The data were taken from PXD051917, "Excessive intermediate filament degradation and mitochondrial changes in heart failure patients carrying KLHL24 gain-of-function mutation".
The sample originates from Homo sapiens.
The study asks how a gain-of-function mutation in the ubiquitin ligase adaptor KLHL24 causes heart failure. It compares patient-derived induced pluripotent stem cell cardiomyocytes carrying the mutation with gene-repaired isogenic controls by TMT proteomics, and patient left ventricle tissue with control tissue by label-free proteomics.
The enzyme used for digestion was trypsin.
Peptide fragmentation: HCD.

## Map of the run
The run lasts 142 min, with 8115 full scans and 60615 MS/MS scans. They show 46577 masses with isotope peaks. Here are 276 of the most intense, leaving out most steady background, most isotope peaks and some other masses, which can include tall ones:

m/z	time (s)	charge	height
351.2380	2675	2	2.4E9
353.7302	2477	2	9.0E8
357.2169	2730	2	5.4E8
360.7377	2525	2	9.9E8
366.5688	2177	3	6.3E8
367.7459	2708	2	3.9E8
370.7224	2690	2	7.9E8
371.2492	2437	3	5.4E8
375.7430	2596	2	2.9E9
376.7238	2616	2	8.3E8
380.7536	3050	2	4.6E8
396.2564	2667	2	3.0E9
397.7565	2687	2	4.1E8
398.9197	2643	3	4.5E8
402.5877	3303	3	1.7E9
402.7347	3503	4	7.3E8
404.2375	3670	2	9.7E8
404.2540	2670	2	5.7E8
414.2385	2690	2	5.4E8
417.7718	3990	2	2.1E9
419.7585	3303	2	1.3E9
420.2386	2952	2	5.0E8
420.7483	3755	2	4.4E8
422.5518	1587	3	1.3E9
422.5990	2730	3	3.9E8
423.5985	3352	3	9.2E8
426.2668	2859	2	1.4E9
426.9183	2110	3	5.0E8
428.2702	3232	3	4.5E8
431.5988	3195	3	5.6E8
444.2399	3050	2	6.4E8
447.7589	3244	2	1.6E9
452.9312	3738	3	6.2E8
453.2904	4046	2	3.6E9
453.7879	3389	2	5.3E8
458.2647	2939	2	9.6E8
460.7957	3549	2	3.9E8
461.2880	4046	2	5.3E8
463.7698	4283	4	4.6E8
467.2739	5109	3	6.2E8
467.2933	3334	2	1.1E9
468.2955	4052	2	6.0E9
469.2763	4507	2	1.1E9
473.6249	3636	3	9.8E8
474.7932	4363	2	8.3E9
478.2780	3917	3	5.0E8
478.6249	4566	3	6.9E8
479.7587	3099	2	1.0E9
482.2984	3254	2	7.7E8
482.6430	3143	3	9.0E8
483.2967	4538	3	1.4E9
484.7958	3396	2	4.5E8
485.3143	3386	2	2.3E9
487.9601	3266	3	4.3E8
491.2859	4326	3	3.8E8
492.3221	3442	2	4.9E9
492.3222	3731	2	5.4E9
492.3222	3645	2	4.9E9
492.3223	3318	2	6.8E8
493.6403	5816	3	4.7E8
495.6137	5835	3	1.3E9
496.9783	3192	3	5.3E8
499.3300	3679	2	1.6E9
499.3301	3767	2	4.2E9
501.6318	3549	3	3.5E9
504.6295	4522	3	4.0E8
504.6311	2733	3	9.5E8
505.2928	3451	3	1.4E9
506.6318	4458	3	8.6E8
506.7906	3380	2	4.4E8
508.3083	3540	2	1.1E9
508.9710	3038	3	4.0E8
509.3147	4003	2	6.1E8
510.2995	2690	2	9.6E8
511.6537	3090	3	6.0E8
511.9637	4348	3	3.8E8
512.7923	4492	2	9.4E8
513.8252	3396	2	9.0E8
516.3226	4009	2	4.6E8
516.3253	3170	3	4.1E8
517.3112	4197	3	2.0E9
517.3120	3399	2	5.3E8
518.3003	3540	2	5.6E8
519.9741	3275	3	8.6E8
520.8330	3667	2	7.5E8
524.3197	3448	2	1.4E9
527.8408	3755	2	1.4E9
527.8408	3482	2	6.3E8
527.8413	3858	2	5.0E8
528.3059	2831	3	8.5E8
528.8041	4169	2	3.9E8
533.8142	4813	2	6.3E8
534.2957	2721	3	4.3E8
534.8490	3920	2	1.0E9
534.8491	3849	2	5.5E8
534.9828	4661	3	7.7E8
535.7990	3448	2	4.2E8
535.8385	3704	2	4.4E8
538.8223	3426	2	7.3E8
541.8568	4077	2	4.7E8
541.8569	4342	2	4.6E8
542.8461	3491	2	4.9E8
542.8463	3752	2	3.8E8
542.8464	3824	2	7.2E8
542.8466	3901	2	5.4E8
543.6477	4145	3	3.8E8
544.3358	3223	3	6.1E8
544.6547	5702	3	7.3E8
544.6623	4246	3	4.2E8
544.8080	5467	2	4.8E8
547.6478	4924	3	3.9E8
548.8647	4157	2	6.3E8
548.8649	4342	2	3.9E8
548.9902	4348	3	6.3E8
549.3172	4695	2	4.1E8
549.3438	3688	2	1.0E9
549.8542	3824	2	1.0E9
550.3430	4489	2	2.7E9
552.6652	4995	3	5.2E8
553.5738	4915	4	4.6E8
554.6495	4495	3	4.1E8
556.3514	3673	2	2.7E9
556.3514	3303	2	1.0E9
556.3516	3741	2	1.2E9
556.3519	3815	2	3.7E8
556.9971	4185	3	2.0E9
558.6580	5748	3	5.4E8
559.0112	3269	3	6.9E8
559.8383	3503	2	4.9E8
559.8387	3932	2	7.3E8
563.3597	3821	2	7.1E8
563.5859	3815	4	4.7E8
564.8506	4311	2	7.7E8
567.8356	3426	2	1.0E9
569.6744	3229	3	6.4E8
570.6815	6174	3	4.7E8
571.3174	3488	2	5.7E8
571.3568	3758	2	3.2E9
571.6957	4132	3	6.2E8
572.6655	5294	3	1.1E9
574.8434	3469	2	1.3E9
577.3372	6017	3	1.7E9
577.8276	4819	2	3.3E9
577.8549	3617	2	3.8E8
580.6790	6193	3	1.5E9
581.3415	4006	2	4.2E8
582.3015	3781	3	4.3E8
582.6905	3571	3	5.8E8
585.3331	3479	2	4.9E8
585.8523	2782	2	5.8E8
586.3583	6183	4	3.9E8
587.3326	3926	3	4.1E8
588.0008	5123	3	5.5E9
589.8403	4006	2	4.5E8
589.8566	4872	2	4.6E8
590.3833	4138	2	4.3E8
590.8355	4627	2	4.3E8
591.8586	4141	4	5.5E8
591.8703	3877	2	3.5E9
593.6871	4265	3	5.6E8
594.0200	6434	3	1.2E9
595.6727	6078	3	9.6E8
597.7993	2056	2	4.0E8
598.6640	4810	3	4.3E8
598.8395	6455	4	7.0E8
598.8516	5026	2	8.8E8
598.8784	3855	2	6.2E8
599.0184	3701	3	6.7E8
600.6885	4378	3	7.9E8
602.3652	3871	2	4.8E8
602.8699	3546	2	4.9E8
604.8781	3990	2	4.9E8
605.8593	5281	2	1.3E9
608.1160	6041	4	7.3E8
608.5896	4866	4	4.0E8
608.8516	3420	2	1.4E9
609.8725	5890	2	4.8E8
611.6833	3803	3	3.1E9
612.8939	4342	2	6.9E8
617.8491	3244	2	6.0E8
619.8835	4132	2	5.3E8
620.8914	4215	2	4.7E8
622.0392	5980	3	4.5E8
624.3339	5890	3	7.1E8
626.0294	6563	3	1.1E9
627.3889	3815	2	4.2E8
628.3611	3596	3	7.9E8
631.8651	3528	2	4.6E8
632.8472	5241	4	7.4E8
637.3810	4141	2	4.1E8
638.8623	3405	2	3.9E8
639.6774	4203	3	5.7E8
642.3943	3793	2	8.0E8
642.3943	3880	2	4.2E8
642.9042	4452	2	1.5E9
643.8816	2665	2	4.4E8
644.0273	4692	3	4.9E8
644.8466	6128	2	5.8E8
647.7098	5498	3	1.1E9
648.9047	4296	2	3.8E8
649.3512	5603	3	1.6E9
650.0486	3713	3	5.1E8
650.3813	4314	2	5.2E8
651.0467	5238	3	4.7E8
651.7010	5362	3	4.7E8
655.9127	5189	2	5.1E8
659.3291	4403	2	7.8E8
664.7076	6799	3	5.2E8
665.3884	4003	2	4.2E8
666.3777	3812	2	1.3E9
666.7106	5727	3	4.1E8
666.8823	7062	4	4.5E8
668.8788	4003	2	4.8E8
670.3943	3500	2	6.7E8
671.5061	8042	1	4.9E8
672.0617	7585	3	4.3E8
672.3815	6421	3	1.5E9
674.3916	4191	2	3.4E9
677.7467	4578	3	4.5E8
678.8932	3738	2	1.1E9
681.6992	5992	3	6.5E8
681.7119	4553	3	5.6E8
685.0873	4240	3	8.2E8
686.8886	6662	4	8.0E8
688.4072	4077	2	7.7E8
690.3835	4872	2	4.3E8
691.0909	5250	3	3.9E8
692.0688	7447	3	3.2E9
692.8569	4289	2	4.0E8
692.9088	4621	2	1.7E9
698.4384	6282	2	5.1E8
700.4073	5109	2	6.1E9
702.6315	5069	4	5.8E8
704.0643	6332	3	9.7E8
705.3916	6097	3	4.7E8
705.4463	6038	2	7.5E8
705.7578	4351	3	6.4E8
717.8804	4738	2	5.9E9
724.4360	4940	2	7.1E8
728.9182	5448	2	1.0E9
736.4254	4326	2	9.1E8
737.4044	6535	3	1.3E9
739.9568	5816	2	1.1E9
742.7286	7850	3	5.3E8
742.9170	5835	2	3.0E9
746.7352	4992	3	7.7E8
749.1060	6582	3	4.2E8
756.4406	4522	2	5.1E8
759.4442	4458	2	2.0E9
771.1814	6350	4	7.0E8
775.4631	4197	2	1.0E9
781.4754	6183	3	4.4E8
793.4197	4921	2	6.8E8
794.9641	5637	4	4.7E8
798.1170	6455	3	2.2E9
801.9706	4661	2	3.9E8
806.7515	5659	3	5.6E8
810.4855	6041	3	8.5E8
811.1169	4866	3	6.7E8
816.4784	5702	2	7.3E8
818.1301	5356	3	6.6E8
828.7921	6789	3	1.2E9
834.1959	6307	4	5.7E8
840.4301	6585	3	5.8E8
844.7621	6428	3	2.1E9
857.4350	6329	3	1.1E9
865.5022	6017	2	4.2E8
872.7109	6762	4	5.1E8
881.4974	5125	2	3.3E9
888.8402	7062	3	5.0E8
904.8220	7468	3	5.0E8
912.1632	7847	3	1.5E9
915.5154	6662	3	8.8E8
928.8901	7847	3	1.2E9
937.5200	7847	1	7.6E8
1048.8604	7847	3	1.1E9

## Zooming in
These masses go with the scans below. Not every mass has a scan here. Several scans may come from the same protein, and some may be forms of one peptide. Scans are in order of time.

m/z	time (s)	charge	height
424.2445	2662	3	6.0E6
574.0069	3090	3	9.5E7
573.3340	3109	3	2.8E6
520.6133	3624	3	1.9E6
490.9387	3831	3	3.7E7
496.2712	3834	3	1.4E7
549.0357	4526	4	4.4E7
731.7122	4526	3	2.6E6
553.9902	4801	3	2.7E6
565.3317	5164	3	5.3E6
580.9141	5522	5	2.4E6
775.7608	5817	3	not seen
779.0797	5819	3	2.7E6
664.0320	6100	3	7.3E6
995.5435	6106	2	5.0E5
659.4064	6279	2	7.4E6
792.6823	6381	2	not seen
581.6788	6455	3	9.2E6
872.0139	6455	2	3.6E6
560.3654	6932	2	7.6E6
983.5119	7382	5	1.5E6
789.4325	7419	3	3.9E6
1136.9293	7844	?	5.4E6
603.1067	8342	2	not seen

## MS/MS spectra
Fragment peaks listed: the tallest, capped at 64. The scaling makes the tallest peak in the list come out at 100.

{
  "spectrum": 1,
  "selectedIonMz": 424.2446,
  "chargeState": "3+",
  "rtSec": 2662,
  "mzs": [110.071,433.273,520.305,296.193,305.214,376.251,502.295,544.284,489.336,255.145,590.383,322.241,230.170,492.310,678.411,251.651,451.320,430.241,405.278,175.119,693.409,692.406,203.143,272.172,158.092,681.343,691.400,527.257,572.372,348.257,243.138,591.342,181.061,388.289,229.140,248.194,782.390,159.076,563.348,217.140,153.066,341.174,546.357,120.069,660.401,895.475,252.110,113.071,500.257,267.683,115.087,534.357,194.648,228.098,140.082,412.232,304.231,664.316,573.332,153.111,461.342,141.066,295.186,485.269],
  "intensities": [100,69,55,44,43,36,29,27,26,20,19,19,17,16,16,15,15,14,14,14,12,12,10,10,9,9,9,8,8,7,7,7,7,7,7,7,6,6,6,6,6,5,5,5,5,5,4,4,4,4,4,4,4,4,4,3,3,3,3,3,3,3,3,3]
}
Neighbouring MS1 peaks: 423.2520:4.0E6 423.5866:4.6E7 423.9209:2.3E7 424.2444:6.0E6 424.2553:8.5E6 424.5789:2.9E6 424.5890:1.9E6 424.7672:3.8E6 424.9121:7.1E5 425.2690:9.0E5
Identified fragments:
y1: 175.12
y2: 272.17
y4: 430.24
y5: 544.28
y6: 681.34
y6^2: 341.17
y7: 782.39
y8: 895.48
b1: 376.25
b2: 489.34
b3: 590.38
y1-NH3: 158.09
y2-NH3: 255.15
y4-H2O: 412.23
y5-NH3: 527.26
y6-NH3: 664.32
b3-H2O: 572.37
a1: 348.26
a2: 461.34
immonium H: 110.07
intact tag: 305.21
Rank 1: [TMTpro]-ALTHNGTPR
Match probability: 0.99

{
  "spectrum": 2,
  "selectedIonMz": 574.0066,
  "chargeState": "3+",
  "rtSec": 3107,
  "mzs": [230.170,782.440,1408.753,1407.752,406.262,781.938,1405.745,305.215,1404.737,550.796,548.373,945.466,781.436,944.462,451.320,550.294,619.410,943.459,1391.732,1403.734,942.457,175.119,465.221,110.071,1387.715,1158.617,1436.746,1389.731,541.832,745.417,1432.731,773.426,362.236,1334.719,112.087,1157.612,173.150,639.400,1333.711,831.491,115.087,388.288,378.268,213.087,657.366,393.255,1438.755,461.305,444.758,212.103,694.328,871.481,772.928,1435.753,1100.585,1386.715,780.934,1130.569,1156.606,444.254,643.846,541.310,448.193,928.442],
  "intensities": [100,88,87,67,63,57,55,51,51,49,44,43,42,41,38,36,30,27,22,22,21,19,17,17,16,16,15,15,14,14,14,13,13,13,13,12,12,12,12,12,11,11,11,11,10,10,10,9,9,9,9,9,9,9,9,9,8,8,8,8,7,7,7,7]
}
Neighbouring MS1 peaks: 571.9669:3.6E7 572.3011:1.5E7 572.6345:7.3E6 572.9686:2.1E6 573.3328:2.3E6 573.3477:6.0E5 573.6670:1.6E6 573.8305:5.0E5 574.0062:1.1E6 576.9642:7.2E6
Identified fragments:
y1: 451.32
y2: 548.37
y3: 619.41
y5: 831.49
b1: 406.26
b5^2: 444.25
b7^2: 550.29
a1: 378.27
immonium R-NH3: 112.09
intact tag: 305.22
b5^2 13C: 444.76
b7^2 13C: 550.80
Rank 1: [TMTpro]-TPNNRPDAPK[TMTpro] picked at isotope +2
Match probability: 0.90

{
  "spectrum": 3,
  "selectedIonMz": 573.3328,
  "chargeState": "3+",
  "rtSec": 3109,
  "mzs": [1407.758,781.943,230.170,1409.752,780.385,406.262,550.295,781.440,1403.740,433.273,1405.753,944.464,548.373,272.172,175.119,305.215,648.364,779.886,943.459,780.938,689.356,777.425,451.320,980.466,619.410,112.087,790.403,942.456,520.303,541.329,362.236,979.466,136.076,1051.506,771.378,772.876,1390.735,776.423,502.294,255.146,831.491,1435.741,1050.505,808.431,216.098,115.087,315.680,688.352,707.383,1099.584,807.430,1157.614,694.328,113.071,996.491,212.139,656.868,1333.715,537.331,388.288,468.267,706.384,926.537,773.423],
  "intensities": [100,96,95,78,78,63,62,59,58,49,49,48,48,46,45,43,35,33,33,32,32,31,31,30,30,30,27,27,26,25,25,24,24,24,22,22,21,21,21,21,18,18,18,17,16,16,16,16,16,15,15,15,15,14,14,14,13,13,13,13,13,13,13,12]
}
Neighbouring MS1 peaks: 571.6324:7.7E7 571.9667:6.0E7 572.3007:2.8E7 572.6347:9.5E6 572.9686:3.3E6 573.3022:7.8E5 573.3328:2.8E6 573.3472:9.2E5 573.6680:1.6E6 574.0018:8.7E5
Identified fragments:
y1: 451.32
y2: 548.37
y3: 619.41
y5: 831.49
y9^2: 656.87
b1: 406.26
b7: 1099.58
b7^2: 550.30
immonium R-NH3: 112.09
intact tag: 305.22
Rank 1: [TMTpro]-TPNNRPDAPK[TMTpro]
Match probability: 0.98

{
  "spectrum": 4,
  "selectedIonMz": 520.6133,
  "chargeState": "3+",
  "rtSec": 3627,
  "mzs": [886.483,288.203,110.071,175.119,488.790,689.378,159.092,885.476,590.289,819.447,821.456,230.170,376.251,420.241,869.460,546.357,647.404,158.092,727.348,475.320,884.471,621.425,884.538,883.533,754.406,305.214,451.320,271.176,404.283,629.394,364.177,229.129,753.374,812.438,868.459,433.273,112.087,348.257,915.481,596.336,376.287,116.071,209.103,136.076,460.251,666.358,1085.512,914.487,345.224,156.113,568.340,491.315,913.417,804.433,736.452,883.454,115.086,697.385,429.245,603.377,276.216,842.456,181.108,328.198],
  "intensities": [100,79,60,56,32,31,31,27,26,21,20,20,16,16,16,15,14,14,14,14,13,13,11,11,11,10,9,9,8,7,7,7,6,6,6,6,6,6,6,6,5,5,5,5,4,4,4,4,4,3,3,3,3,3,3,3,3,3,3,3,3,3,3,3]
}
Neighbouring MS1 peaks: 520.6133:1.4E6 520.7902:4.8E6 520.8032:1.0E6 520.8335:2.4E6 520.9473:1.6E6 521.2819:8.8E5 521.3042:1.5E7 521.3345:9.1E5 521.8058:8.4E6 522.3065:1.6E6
Identified fragments:
y1: 175.12
y5: 590.29
y6: 727.35
y6^2: 364.18
y9: 1085.51
b1: 376.25
b2: 475.32
b3: 546.36
b4: 647.40
y1-NH3: 158.09
b4-H2O: 629.39
a1: 348.26
immonium H: 110.07
immonium R-NH3: 112.09
immonium W: 159.09
intact tag: 305.21
Rank 1: [TMTpro]-AVATWHANTER
Match probability: 0.99
Further peaks fit a co-eluting peptide: [TMTpro]-AGYTGLR, 2+, precursor 521.30. Ions: y2 288.20, y3 345.22, b2 433.27, b3 596.34, y6 666.36, b4 697.39, b5 754.41

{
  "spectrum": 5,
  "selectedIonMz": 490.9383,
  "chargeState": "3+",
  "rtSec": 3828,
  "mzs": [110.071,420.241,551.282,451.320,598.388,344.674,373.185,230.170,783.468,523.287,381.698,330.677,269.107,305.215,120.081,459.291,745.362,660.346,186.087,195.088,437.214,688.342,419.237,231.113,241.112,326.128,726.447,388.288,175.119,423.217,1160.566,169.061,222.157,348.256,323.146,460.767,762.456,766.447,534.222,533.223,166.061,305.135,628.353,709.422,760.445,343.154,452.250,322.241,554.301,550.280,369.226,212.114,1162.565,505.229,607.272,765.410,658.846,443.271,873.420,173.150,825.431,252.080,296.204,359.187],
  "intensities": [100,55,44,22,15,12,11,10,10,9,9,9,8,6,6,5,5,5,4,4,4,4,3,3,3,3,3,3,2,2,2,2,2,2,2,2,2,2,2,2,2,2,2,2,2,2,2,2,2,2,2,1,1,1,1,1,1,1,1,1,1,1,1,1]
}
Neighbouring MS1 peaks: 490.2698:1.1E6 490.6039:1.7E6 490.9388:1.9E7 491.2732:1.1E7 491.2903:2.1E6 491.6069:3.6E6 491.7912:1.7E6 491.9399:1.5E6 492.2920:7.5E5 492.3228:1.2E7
Identified fragments:
y1: 451.32
y2: 598.39
y3: 726.45
y4: 783.47
y5^2: 460.77
b1: 420.24
b2: 551.28
b3: 688.34
b3^2: 344.67
b4: 745.36
b4^2: 373.19
b5: 873.42
b5^2: 437.21
y3-NH3: 709.42
y4-NH3: 766.45
y5-NH3^2: 452.25
a2: 523.29
a3: 660.35
internal-GQ: 186.09
internal-HG: 195.09
internal-MH-CO: 241.11
internal-MH: 269.11
internal-HGQ: 323.15
internal-MHG: 326.13
immonium H: 110.07
immonium F: 120.08
intact tag: 305.22
Rank 1: [TMTpro]-DMHGQFK[TMTpro]
Match probability: 0.99

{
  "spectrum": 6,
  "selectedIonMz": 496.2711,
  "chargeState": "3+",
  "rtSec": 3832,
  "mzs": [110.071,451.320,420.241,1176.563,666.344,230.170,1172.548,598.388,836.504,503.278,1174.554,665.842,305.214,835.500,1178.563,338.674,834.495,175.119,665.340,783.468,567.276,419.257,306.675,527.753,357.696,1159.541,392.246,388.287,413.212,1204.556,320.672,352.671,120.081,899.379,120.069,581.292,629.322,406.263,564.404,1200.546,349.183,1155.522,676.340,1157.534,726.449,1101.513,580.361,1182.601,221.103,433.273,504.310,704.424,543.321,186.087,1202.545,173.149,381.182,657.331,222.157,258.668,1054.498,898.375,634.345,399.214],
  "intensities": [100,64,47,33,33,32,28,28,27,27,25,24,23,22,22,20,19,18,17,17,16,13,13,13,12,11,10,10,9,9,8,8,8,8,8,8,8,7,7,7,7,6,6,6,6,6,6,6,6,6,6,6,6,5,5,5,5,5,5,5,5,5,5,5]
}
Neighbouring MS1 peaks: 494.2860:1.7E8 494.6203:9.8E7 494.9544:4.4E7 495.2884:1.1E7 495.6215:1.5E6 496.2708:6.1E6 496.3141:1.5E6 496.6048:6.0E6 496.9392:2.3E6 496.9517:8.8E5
Relative to scan 5, the neutral mass is about 16.00 Da heavier. The peaks in common include that scan's b1, y1, y2, y3 and y4. Moved by the same mass, divided by the ion's charge: that scan's b2 to 567.28, b3^2 to 352.67, b4^2 to 381.18.
Identified fragments:
y1: 451.32
y2: 598.39
y3: 726.45
y4: 783.47
b1: 420.24
b2: 567.28
b3^2: 352.67
b4^2: 381.18
b2-CH4SO: 503.28
a1: 392.25
a3: 676.34
immonium H: 110.07
immonium F: 120.08
intact tag: 305.21
Rank 1: [TMTpro]-DM[Oxidation]HGQFK[TMTpro]
Match probability: 0.99

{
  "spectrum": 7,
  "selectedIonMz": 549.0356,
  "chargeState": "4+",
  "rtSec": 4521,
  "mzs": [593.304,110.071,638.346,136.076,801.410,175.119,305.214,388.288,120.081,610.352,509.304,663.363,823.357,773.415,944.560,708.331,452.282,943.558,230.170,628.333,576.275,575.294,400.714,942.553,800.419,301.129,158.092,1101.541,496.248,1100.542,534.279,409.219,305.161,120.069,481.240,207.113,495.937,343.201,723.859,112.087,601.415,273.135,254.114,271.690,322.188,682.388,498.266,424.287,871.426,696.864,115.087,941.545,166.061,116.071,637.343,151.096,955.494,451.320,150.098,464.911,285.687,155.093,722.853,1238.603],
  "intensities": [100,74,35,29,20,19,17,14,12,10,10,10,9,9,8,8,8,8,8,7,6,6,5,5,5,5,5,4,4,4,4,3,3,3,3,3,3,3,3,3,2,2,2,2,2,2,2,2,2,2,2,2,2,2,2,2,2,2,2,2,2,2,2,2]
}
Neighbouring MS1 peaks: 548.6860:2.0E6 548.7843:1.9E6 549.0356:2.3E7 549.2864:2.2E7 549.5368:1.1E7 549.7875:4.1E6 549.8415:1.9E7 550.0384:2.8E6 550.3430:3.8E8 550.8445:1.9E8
Identified fragments:
y1: 175.12
y2: 322.19
y3: 409.22
y4: 496.25
y5: 593.30
y6: 708.33
y7: 823.36
y8^2: 628.33
y9^2: 696.86
y9^3: 464.91
y12^2: 871.43
b1: 452.28
b2: 509.30
b3: 638.35
b4: 801.41
b7^3: 495.94
b8^3: 534.28
y1-NH3: 158.09
y2-NH3: 305.16
y5-H2O: 575.29
y5-NH3: 576.28
a1: 424.29
a3: 610.35
a4: 773.42
internal-YH-CO: 273.14
internal-YH: 301.13
internal-K[TMTpro]DD: 663.36
internal-HK[TMTpro]DD: 800.42
immonium H: 110.07
immonium R-NH3: 112.09
immonium F: 120.08
immonium Y: 136.08
intact tag: 305.21
Rank 1: [TMTpro]-FGEYHK[TMTpro]DDPSSFR
Match probability: 0.99

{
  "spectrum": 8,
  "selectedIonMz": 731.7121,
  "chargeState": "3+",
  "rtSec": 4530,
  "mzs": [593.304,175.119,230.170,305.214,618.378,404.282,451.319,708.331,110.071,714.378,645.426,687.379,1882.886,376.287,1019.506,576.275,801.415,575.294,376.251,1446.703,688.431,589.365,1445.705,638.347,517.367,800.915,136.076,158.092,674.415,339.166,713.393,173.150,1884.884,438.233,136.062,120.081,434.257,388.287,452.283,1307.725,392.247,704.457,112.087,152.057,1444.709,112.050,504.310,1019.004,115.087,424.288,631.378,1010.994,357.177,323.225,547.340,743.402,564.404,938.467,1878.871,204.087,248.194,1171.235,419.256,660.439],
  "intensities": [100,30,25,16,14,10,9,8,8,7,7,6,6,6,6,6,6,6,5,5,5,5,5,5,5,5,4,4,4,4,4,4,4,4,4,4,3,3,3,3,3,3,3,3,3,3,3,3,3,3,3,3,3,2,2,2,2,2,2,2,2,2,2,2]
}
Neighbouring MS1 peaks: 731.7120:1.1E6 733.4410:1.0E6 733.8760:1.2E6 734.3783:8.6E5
Same neutral mass as scan 7, at another charge and at about the same time. Shared peaks include that scan's b1, b3, b4, y1, y5 and y6.
Identified fragments:
y1: 175.12
y5: 593.30
y6: 708.33
b1: 452.28
b3: 638.35
b4: 801.42
b5: 938.47
b7^2: 743.40
b8^2: 800.92
y1-NH3: 158.09
y5-H2O: 575.29
y5-NH3: 576.28
a1: 424.29
immonium H: 110.07
immonium R-NH3: 112.09
immonium F: 120.08
immonium Y: 136.08
intact tag: 305.21
Rank 1: [TMTpro]-FGEYHK[TMTpro]DDPSSFR
Match probability: 0.99

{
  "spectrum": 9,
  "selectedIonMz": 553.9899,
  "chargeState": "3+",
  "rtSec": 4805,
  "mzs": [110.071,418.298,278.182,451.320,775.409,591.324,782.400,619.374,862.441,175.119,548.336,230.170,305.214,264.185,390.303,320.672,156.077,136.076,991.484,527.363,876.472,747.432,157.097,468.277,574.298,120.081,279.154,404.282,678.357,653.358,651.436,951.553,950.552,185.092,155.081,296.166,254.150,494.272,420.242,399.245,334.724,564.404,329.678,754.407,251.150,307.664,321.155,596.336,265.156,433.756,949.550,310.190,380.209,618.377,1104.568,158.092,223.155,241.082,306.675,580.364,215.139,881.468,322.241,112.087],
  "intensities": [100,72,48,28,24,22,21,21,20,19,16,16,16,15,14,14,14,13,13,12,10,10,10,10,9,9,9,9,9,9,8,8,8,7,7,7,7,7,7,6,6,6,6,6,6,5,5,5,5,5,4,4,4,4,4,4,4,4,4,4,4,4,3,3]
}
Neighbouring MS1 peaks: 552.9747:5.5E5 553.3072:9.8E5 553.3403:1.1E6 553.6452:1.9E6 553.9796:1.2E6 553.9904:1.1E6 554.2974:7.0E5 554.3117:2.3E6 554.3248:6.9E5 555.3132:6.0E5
Identified fragments:
y1: 451.32
y2: 564.40
y3: 651.44
b1: 468.28
b2: 596.34
b3: 653.36
b4: 782.40
b5: 881.47
a4: 754.41
immonium Y: 136.08
intact tag: 305.21
Rank 1: [TMTpro]-YQGEVQSLK[TMTpro]
Match probability: 0.90

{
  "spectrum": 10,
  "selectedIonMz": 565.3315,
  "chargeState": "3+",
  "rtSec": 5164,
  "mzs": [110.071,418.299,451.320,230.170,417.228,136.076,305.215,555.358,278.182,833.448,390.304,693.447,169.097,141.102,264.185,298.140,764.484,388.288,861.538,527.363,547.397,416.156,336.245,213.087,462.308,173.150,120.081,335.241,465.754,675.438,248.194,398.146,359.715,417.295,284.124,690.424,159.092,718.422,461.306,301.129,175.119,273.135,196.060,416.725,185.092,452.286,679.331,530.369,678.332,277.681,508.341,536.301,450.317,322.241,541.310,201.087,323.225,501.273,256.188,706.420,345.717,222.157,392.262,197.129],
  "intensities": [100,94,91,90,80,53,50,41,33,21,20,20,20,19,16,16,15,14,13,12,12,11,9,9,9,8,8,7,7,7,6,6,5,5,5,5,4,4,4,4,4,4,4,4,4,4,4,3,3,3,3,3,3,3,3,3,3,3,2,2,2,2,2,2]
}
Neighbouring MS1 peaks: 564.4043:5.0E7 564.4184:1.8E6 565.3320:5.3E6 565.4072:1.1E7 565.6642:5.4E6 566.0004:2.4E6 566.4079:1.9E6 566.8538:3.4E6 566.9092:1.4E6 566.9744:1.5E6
Identified fragments:
y1: 451.32
y3: 693.45
y4: 764.48
y5: 861.54
b1: 418.30
b2: 555.36
b2^2: 278.18
b3: 718.42
b3^2: 359.72
b4: 833.45
b4^2: 417.23
b5^2: 465.75
b6^2: 501.27
y3-H2O: 675.44
a1: 390.30
a2: 527.36
a3: 690.42
internal-PA-CO: 141.10
internal-PA: 169.10
internal-DP-CO: 185.09
internal-AE: 201.09
internal-DP: 213.09
internal-HY-CO: 273.14
internal-DPA: 284.12
internal-PAE: 298.14
internal-HY: 301.13
internal-HYD: 416.16
immonium H: 110.07
immonium Y: 136.08
intact tag: 305.22
Rank 1: [TMTpro]-LHYDPAELK[TMTpro]
Match probability: 0.99

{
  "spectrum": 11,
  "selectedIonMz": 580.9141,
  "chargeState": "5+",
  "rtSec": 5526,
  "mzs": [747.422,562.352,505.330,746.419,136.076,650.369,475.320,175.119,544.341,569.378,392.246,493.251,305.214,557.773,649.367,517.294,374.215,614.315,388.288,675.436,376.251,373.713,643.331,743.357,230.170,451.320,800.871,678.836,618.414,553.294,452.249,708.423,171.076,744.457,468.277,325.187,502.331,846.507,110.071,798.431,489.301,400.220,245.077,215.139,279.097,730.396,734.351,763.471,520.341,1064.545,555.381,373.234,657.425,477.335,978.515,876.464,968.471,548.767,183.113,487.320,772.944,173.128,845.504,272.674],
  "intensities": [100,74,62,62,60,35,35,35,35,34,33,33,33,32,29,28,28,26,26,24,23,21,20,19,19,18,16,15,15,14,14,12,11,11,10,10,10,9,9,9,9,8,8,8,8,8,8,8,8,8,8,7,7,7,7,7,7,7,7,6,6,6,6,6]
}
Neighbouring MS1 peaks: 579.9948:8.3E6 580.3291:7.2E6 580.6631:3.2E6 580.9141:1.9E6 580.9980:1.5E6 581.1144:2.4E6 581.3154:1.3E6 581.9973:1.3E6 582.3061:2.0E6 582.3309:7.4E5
Identified fragments:
y1: 175.12
y5: 643.33
y6^2: 400.22
y8^2: 493.25
y9^2: 557.77
y10^2: 614.32
y11^2: 678.84
y12^2: 743.36
y13^2: 800.87
b1: 392.25
b2: 505.33
b3: 618.41
b5^2: 569.38
b7^2: 708.42
b8^2: 772.94
y8-NH3: 968.47
y9-H2O^2: 548.77
y12-H2O^2: 734.35
b2-H2O: 487.32
a2: 477.34
internal-SK[TMTpro]YD: 798.43
immonium H: 110.07
immonium Y: 136.08
intact tag: 305.21
Rank 1: [TMTpro]-SILSK[TMTpro]YDEELEGERPHSFR
Match probability: 0.99
Further peaks fit a co-eluting peptide: [TMTpro]-AVSISTEPPTYLR, 3+, precursor 580.00. Ions: b2 475.32, b3 562.35, y5 649.37, b4 675.44, y6 746.42

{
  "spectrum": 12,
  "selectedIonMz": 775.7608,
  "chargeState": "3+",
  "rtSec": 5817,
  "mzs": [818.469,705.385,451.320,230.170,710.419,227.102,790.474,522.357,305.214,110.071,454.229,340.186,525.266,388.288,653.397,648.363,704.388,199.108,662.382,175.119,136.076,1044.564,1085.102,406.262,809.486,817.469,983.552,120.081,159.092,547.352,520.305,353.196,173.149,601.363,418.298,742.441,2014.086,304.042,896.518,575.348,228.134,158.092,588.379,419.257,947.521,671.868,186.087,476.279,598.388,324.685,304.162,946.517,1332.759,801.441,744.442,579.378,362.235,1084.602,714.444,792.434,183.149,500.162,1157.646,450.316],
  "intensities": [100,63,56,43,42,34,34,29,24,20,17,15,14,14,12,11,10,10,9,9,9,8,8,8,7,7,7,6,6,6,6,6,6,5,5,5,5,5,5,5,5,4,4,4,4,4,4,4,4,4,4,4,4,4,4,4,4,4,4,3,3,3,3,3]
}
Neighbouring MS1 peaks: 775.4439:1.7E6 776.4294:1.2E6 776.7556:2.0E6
Identified fragments:
y1: 451.32
y2: 522.36
y3: 653.40
y4: 710.42
y5: 809.49
y6: 896.52
y7: 983.55
b1: 406.26
b2: 520.31
b3: 648.36
b4: 705.39
b5: 818.47
b7: 1044.56
b8: 1157.65
b5-NH3: 801.44
a5: 790.47
internal-QG-CO: 158.09
internal-QG: 186.09
internal-PE-CO: 199.11
internal-PE: 227.10
internal-LN: 228.13
internal-IPE: 340.19
internal-PELN: 454.23
internal-PELNA: 525.27
intact tag: 305.21
Rank 1: [TMTpro]-TNQGIPELNASSVGMAK[TMTpro]
Match probability: 0.99
Further peaks fit a co-eluting peptide: [TMTpro]-NGVEIEMSEK[TMTpro]FK[TMTpro], 3+, precursor 775.11. Ions: b2 476.28, b3 575.35, y2 598.39, b4 704.39, b5 817.47, b6 946.52

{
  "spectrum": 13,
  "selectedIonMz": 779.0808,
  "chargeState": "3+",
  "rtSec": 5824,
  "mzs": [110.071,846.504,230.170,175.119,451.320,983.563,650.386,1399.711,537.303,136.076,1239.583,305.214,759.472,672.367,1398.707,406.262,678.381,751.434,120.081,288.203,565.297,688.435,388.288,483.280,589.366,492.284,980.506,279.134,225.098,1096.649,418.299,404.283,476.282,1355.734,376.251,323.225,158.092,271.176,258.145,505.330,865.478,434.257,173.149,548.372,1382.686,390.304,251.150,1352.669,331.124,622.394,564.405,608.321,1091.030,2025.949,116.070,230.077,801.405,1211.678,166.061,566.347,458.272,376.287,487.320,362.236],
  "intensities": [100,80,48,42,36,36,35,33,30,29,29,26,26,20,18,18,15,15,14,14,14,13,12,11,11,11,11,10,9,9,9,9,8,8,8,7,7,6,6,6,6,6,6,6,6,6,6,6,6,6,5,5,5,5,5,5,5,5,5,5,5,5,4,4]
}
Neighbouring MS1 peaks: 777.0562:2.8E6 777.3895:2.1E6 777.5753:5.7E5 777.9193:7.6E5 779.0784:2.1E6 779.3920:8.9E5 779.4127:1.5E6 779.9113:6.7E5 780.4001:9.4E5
Identified fragments:
y1: 175.12
y2: 288.20
y4: 476.28
y5: 589.37
y6: 688.44
y7: 759.47
y8: 846.50
y9: 983.56
y9^2: 492.28
y10: 1096.65
y11: 1211.68
y13: 1355.73
b1: 406.26
b2: 537.30
b3: 650.39
b4: 751.43
b5: 865.48
b6: 980.51
b9: 1239.58
b10: 1352.67
y1-NH3: 158.09
y2-NH3: 271.18
y4-H2O: 458.27
y9-H2O^2: 483.28
a3: 622.39
internal-HS: 225.10
internal-ND: 230.08
internal-IH: 251.15
internal-SAV: 258.15
internal-TND: 331.12
immonium H: 110.07
intact tag: 305.21
Rank 1: [TMTpro]-TMLTNDGSDIHSAVLSTIR
Match probability: 0.99

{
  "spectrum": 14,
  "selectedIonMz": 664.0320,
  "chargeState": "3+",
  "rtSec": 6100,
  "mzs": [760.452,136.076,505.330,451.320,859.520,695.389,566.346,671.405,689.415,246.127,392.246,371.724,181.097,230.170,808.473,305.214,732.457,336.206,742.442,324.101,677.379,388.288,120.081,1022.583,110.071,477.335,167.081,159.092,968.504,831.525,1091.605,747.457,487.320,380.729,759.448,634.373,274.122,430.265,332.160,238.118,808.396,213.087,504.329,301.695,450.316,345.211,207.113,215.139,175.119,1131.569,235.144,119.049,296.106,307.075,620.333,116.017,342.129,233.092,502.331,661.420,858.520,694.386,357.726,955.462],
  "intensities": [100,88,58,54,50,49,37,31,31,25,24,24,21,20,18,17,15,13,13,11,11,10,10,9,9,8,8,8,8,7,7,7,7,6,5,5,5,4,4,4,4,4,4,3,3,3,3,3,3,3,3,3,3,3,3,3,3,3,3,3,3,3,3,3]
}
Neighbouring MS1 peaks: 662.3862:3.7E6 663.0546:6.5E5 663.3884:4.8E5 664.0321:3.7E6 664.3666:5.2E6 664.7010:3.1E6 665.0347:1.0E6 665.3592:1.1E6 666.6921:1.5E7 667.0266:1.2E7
Identified fragments:
y1: 451.32
y2: 566.35
y3: 695.39
y4: 808.47
y5: 968.50
y6: 1131.57
b1: 392.25
b2: 505.33
b4: 689.42
b5: 760.45
b6: 859.52
b7: 1022.58
y3-H2O: 677.38
b2-H2O: 487.32
b4-H2O: 671.41
b5-H2O: 742.44
a2: 477.34
a4: 661.42
a5: 732.46
a6: 831.53
internal-C[Carbamidomethyl]I-CO: 246.13
internal-C[Carbamidomethyl]I: 274.12
internal-YC[Carbamidomethyl]-CO: 296.11
internal-YC[Carbamidomethyl]: 324.10
immonium Y: 136.08
intact tag: 305.21
Rank 1: [TMTpro]-SLPSAVYC[Carbamidomethyl]IEDK[TMTpro]
Match probability: 0.99

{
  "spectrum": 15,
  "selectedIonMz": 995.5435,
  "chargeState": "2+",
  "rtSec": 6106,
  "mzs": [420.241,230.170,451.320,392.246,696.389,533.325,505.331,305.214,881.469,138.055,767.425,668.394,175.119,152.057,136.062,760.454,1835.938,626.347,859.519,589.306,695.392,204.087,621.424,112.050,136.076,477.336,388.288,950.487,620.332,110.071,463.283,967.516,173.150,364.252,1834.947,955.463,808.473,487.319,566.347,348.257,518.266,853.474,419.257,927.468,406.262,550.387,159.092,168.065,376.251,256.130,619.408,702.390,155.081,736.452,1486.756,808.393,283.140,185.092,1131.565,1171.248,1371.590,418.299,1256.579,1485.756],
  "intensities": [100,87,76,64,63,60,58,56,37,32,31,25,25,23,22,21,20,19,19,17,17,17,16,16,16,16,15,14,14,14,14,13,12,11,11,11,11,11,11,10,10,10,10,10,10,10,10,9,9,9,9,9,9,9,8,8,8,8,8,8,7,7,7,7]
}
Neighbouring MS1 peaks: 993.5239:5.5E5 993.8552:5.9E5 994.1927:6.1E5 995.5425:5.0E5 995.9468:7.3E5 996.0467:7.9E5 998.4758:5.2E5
Same neutral mass as scan 14, at another charge and at about the same time. The peaks in common include scan 14's b2, b5, b6, y1, y2, y3, y4 and y6.
Identified fragments:
y1: 451.32
y2: 566.35
y3: 695.39
y4: 808.47
y6: 1131.57
y10: 1485.76
b1: 392.25
b2: 505.33
b5: 760.45
b6: 859.52
y5-H2O: 950.49
b2-H2O: 487.32
a1: 364.25
a2: 477.34
internal-PSA: 256.13
immonium Y: 136.08
intact tag: 305.21
y10 13C: 1486.76
Rank 1: [TMTpro]-SLPSAVYC[Carbamidomethyl]IEDK[TMTpro]
Match probability: 0.99

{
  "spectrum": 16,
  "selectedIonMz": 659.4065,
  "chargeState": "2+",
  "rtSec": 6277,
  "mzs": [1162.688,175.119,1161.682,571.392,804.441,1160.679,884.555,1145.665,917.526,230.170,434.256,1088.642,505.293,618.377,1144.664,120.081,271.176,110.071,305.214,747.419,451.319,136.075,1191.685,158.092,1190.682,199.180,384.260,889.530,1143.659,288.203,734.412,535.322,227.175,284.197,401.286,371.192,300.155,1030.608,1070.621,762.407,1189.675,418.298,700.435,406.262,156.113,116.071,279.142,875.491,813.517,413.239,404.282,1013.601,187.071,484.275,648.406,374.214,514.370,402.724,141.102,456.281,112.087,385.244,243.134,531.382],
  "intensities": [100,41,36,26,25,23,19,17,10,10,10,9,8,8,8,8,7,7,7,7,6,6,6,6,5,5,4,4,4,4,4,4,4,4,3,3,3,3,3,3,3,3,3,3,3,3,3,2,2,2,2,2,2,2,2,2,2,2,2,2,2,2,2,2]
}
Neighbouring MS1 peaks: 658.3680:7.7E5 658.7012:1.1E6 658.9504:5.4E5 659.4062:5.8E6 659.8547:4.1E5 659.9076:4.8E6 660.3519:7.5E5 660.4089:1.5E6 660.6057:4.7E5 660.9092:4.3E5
Identified fragments:
y1: 175.12
y2: 288.20
y3: 401.29
y4: 514.37
y5: 571.39
y6: 700.44
y7: 813.52
y8: 884.56
b1: 434.26
b2: 505.29
b3: 618.38
b4: 747.42
b5: 804.44
b6: 917.53
b7: 1030.61
y1-NH3: 158.09
y2-NH3: 271.18
y3-NH3: 384.26
a1: 406.26
a6: 889.53
internal-GIL: 284.20
internal-LEG: 300.16
internal-ALEG: 371.19
internal-LEGI: 413.24
immonium R-NH3: 112.09
intact tag: 305.21
Rank 1: [TMTpro]-EALEGILIR
Match probability: 0.99

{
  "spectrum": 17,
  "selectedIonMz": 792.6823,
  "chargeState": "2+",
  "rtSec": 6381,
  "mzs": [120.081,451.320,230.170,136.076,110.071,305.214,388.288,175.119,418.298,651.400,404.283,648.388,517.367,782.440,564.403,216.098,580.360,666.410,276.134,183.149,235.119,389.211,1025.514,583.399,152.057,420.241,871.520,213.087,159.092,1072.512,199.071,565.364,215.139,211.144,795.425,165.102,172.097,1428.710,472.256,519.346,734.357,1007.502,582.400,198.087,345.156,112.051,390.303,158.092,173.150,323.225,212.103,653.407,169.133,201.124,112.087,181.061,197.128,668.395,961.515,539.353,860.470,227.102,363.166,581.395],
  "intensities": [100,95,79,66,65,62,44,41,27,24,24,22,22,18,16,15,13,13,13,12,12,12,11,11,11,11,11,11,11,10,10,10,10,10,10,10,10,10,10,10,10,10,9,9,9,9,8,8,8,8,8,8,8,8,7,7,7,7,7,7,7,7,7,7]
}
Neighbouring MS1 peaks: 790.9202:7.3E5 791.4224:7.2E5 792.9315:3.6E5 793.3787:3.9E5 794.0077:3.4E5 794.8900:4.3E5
Identified fragments: none
Rank 1: unassigned

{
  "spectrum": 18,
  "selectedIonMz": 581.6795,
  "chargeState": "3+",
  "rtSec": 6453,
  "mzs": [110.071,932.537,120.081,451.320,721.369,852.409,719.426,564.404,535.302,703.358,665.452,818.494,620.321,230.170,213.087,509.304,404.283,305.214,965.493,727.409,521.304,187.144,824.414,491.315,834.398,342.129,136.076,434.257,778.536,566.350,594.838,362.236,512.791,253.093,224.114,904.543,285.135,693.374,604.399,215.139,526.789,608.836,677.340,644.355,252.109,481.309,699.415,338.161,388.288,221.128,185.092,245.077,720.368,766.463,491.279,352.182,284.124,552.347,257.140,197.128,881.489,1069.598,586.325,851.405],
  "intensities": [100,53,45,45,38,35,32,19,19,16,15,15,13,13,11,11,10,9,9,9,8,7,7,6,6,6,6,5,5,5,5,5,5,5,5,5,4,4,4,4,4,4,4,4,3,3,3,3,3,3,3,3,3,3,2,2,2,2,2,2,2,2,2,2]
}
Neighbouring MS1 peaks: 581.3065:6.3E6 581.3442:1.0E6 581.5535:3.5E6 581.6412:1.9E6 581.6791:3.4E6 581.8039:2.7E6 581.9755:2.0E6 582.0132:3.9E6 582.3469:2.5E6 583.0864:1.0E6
Identified fragments:
y1: 451.32
y2: 564.40
y3: 665.45
y4: 778.54
b1: 434.26
b2: 491.28
b3: 620.32
b4: 721.37
b5: 852.41
b6: 965.49
b4-H2O: 703.36
b5-H2O: 834.40
a4: 693.37
a5: 824.41
intact tag: 305.21
Rank 1: [TMTpro]-EGETMILTLK[TMTpro]
Match probability: 0.99

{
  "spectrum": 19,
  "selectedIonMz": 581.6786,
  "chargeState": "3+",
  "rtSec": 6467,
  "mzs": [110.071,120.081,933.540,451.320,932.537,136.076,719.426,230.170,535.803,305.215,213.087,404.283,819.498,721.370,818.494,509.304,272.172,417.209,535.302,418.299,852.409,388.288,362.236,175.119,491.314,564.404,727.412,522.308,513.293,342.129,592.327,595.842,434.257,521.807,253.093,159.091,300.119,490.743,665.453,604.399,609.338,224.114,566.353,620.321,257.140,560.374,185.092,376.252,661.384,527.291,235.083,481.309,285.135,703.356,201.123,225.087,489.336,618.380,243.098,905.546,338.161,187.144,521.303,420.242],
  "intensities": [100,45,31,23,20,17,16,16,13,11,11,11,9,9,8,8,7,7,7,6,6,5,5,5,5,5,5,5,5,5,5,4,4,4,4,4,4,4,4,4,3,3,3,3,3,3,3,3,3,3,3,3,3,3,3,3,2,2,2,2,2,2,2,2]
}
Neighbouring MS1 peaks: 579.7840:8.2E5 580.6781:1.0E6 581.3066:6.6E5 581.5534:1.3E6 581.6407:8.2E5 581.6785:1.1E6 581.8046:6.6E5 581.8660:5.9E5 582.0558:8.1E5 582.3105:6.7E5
The same precursor as scan 18 and at about the same time. The peaks in common include that scan's b1, b3, b4, b5, y1, y2 and y3.
Identified fragments:
y1: 451.32
y2: 564.40
y3: 665.45
b1: 434.26
b3: 620.32
b4: 721.37
b5: 852.41
b4-H2O: 703.36
a3: 592.33
intact tag: 305.22
Rank 1: [TMTpro]-EGETMILTLK[TMTpro]
Match probability: 0.90

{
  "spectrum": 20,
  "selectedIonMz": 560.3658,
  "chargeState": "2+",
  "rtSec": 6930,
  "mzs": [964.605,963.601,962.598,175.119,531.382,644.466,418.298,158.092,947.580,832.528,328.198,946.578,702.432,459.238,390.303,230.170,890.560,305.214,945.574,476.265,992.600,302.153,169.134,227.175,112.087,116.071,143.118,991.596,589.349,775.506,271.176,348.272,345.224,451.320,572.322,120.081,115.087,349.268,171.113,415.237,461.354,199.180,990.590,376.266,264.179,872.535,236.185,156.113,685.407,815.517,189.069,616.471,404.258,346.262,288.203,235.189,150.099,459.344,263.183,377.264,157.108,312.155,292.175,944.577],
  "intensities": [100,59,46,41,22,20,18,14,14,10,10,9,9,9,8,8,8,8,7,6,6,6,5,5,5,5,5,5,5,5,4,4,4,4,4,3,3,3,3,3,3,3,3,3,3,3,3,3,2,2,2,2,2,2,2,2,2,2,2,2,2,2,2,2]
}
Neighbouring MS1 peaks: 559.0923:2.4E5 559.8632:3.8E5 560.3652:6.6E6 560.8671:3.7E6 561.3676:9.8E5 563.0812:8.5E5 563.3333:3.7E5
Identified fragments:
y1: 175.12
y2: 288.20
y3: 345.22
y4: 476.27
y5: 589.35
y6: 702.43
b1: 418.30
b2: 531.38
b3: 644.47
b4: 775.51
b5: 832.53
y1-H2O: 157.11
y1-NH3: 158.09
y2-NH3: 271.18
y3-NH3: 328.20
y4-NH3: 459.24
y5-NH3: 572.32
y6-NH3: 685.41
a1: 390.30
a3: 616.47
internal-LMG: 302.15
internal-LLMG: 415.24
immonium R-NH3: 112.09
intact tag: 305.21
Rank 1: [TMTpro]-ILLMGLR
Match probability: 0.99

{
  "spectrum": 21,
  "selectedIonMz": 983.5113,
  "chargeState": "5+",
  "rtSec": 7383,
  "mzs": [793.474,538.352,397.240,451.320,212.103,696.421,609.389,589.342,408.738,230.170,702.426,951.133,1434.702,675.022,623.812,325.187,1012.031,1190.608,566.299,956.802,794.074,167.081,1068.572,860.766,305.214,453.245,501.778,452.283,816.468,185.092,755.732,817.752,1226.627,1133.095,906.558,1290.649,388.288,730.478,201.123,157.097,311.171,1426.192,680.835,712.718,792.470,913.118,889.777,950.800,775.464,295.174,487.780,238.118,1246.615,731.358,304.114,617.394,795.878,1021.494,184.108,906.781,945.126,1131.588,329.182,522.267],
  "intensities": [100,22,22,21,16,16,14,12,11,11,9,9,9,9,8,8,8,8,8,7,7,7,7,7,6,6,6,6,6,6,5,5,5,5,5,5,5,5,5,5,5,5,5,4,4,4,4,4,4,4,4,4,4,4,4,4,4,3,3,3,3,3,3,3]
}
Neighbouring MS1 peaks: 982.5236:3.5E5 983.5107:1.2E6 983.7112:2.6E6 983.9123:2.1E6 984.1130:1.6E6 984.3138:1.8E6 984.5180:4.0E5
Identified fragments:
y1: 451.32
y2: 538.35
y3: 609.39
y4: 696.42
y5: 793.47
y5^2: 397.24
y6: 906.56
b1: 452.28
b2: 589.34
b2^2: 295.17
b3: 702.43
b4: 816.47
b4^2: 408.74
b5^2: 501.78
b6: 1131.59
b6^2: 566.30
b7: 1246.62
b7^2: 623.81
b8^2: 680.84
b9^2: 731.36
b10^2: 795.88
b11^2: 1012.03
b11^3: 675.02
b12^2: 1068.57
b12^3: 712.72
b13^2: 1133.10
b13^3: 755.73
b14^2: 1190.61
b14^3: 794.07
b15^3: 817.75
b16^2: 1290.65
b16^3: 860.77
b17^3: 889.78
b19^2: 1434.70
b19^3: 956.80
y5-H2O: 775.46
b19-NH3^2: 1426.19
internal-PS-CO: 157.10
internal-PS-H2O: 167.08
internal-NP-CO: 184.11
internal-PS: 185.09
internal-SL: 201.12
internal-NP: 212.10
internal-ESS: 304.11
internal-LQS-H2O: 311.17
internal-PNL: 325.19
internal-LQS: 329.18
internal-PNLQ: 453.25
intact tag: 305.21
Rank 1: [TMTpro]-FHINWEDNTEK[TMTpro]LEDAESSNPNLQSLLSTDALPSASK[TMTpro]
Match probability: 0.99

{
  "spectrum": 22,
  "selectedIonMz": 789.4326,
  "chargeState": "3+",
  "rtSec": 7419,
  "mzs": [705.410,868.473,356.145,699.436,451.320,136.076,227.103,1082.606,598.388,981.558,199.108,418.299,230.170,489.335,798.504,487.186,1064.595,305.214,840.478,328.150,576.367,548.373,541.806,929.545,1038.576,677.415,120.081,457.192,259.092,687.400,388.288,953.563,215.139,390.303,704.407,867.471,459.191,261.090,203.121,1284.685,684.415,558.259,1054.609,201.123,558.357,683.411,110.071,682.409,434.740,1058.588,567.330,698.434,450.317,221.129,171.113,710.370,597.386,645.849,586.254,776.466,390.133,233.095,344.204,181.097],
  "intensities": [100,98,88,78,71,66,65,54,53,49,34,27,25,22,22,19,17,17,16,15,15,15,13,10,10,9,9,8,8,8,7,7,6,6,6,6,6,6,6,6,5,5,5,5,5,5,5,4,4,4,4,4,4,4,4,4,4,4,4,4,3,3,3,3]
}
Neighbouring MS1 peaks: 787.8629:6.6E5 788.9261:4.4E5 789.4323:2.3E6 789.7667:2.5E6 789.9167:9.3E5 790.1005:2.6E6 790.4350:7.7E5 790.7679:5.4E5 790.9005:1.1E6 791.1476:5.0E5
Identified fragments:
y1: 451.32
y2: 598.39
y3: 699.44
y4: 798.50
y5: 929.55
y6: 1058.59
y8: 1284.69
b1: 418.30
b2: 489.34
b3: 576.37
b4: 705.41
b5: 868.47
b6: 981.56
b7: 1082.61
y3-NH3: 682.41
b3-H2O: 558.36
b4-H2O: 687.40
b7-H2O: 1064.60
a1: 390.30
a3: 548.37
a4: 677.42
a5: 840.48
a6: 953.56
a7: 1054.61
internal-TP-CO: 171.11
internal-TP-H2O: 181.10
internal-TP: 199.11
internal-VT: 201.12
internal-LT: 215.14
internal-PE: 227.10
internal-EM-CO: 233.10
internal-EE: 259.09
internal-EM: 261.09
internal-TPE: 328.15
internal-PEE: 356.15
internal-EEM: 390.13
internal-TPEE: 457.19
internal-PEEM: 487.19
internal-PEEMV: 586.25
immonium F: 120.08
immonium Y: 136.08
intact tag: 305.21
Rank 1: [TMTpro]-LASEYLTPEEMVTFK[TMTpro]
Match probability: 0.99

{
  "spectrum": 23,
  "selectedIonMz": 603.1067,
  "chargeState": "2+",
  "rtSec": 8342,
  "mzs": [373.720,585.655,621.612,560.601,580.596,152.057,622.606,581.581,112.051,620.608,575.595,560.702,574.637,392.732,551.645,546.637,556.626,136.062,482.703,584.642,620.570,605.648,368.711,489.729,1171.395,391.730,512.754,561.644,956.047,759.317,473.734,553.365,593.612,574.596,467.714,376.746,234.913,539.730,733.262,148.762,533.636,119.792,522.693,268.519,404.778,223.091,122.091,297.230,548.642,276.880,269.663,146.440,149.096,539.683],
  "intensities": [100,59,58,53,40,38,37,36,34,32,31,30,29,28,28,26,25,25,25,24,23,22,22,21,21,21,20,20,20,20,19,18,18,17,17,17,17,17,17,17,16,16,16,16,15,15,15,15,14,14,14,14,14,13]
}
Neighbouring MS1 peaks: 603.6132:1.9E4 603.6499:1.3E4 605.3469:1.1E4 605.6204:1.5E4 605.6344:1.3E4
Identified fragments: none
Rank 1: no peptide assigned

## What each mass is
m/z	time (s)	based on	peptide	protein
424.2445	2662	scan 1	[TMTpro]-ALTHNGTPR	RRAGC
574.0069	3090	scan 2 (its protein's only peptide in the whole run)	[TMTpro]-TPNNRPDAPK[TMTpro] picked at isotope +2	UTP14A (or a close relative) (rests on one peptide)
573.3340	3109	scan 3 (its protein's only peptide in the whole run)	[TMTpro]-TPNNRPDAPK[TMTpro]	UTP14A (or a close relative) (rests on one peptide)
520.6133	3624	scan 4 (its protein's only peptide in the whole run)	[TMTpro]-AVATWHANTER	SMARCA2 (rests on one peptide)
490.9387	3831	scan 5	[TMTpro]-DMHGQFK[TMTpro]	SEC23A
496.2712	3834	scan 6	[TMTpro]-DM[Oxidation]HGQFK[TMTpro]	SEC23A
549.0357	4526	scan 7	[TMTpro]-FGEYHK[TMTpro]DDPSSFR	SEC23A
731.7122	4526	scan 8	[TMTpro]-FGEYHK[TMTpro]DDPSSFR	SEC23A
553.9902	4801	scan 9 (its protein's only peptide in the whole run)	[TMTpro]-YQGEVQSLK[TMTpro]	RNF170 (rests on one peptide)
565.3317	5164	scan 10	[TMTpro]-LHYDPAELK[TMTpro]	PHKA2
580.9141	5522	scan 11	[TMTpro]-SILSK[TMTpro]YDEELEGERPHSFR	SART1
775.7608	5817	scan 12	[TMTpro]-TNQGIPELNASSVGMAK[TMTpro]	PHKA2
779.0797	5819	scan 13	[TMTpro]-TMLTNDGSDIHSAVLSTIR	PHKA2
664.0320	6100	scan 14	[TMTpro]-SLPSAVYC[Carbamidomethyl]IEDK[TMTpro]	SART1
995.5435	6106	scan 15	[TMTpro]-SLPSAVYC[Carbamidomethyl]IEDK[TMTpro]	SART1
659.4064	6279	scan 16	[TMTpro]-EALEGILIR	PHKA2
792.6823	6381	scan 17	unlabelled	-
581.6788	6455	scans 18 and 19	[TMTpro]-EGETMILTLK[TMTpro]	SART1
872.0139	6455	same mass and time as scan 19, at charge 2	[TMTpro]-EGETMILTLK[TMTpro]	SART1
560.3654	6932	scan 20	[TMTpro]-ILLMGLR	RRAGC (or a close relative)
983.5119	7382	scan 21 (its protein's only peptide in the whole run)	[TMTpro]-FHINWEDNTEK[TMTpro]LEDAESSNPNLQSLLSTDALPSASK[TMTpro]	ASF1A (rests on one peptide)
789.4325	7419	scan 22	[TMTpro]-LASEYLTPEEMVTFK[TMTpro]	SART1
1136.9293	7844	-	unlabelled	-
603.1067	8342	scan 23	unlabelled	-

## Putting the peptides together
- Scans 1 and 20: 2 peptides of Ras-related GTP-binding protein C (RRAGC, Q9HB90). These scans cover residues 64-70 and 388-396 of its 399 residues. 1 of the peptides could also come from a close relative.
- Scans 5, 6, 7 and 8: 2 peptides of Protein transport protein Sec23A (SEC23A, Q15436). These scans cover residues 393-399 and 557-569 of its 765 residues.
- Scans 10, 12, 13 and 16: 4 peptides of Phosphorylase b kinase regulatory subunit alpha, liver isoform (PHKA2, P46019). These scans cover residues 190-206, 311-319, 353-361 and 569-587 of its 1235 residues.
- Scans 11, 14, 15, 18, 19 and 22: 4 peptides of U4/U6.U5 tri-snRNP-associated protein 1 (SART1, O43290). These scans cover residues 268-277, 332-350, 386-400 and 667-678 of its 800 residues.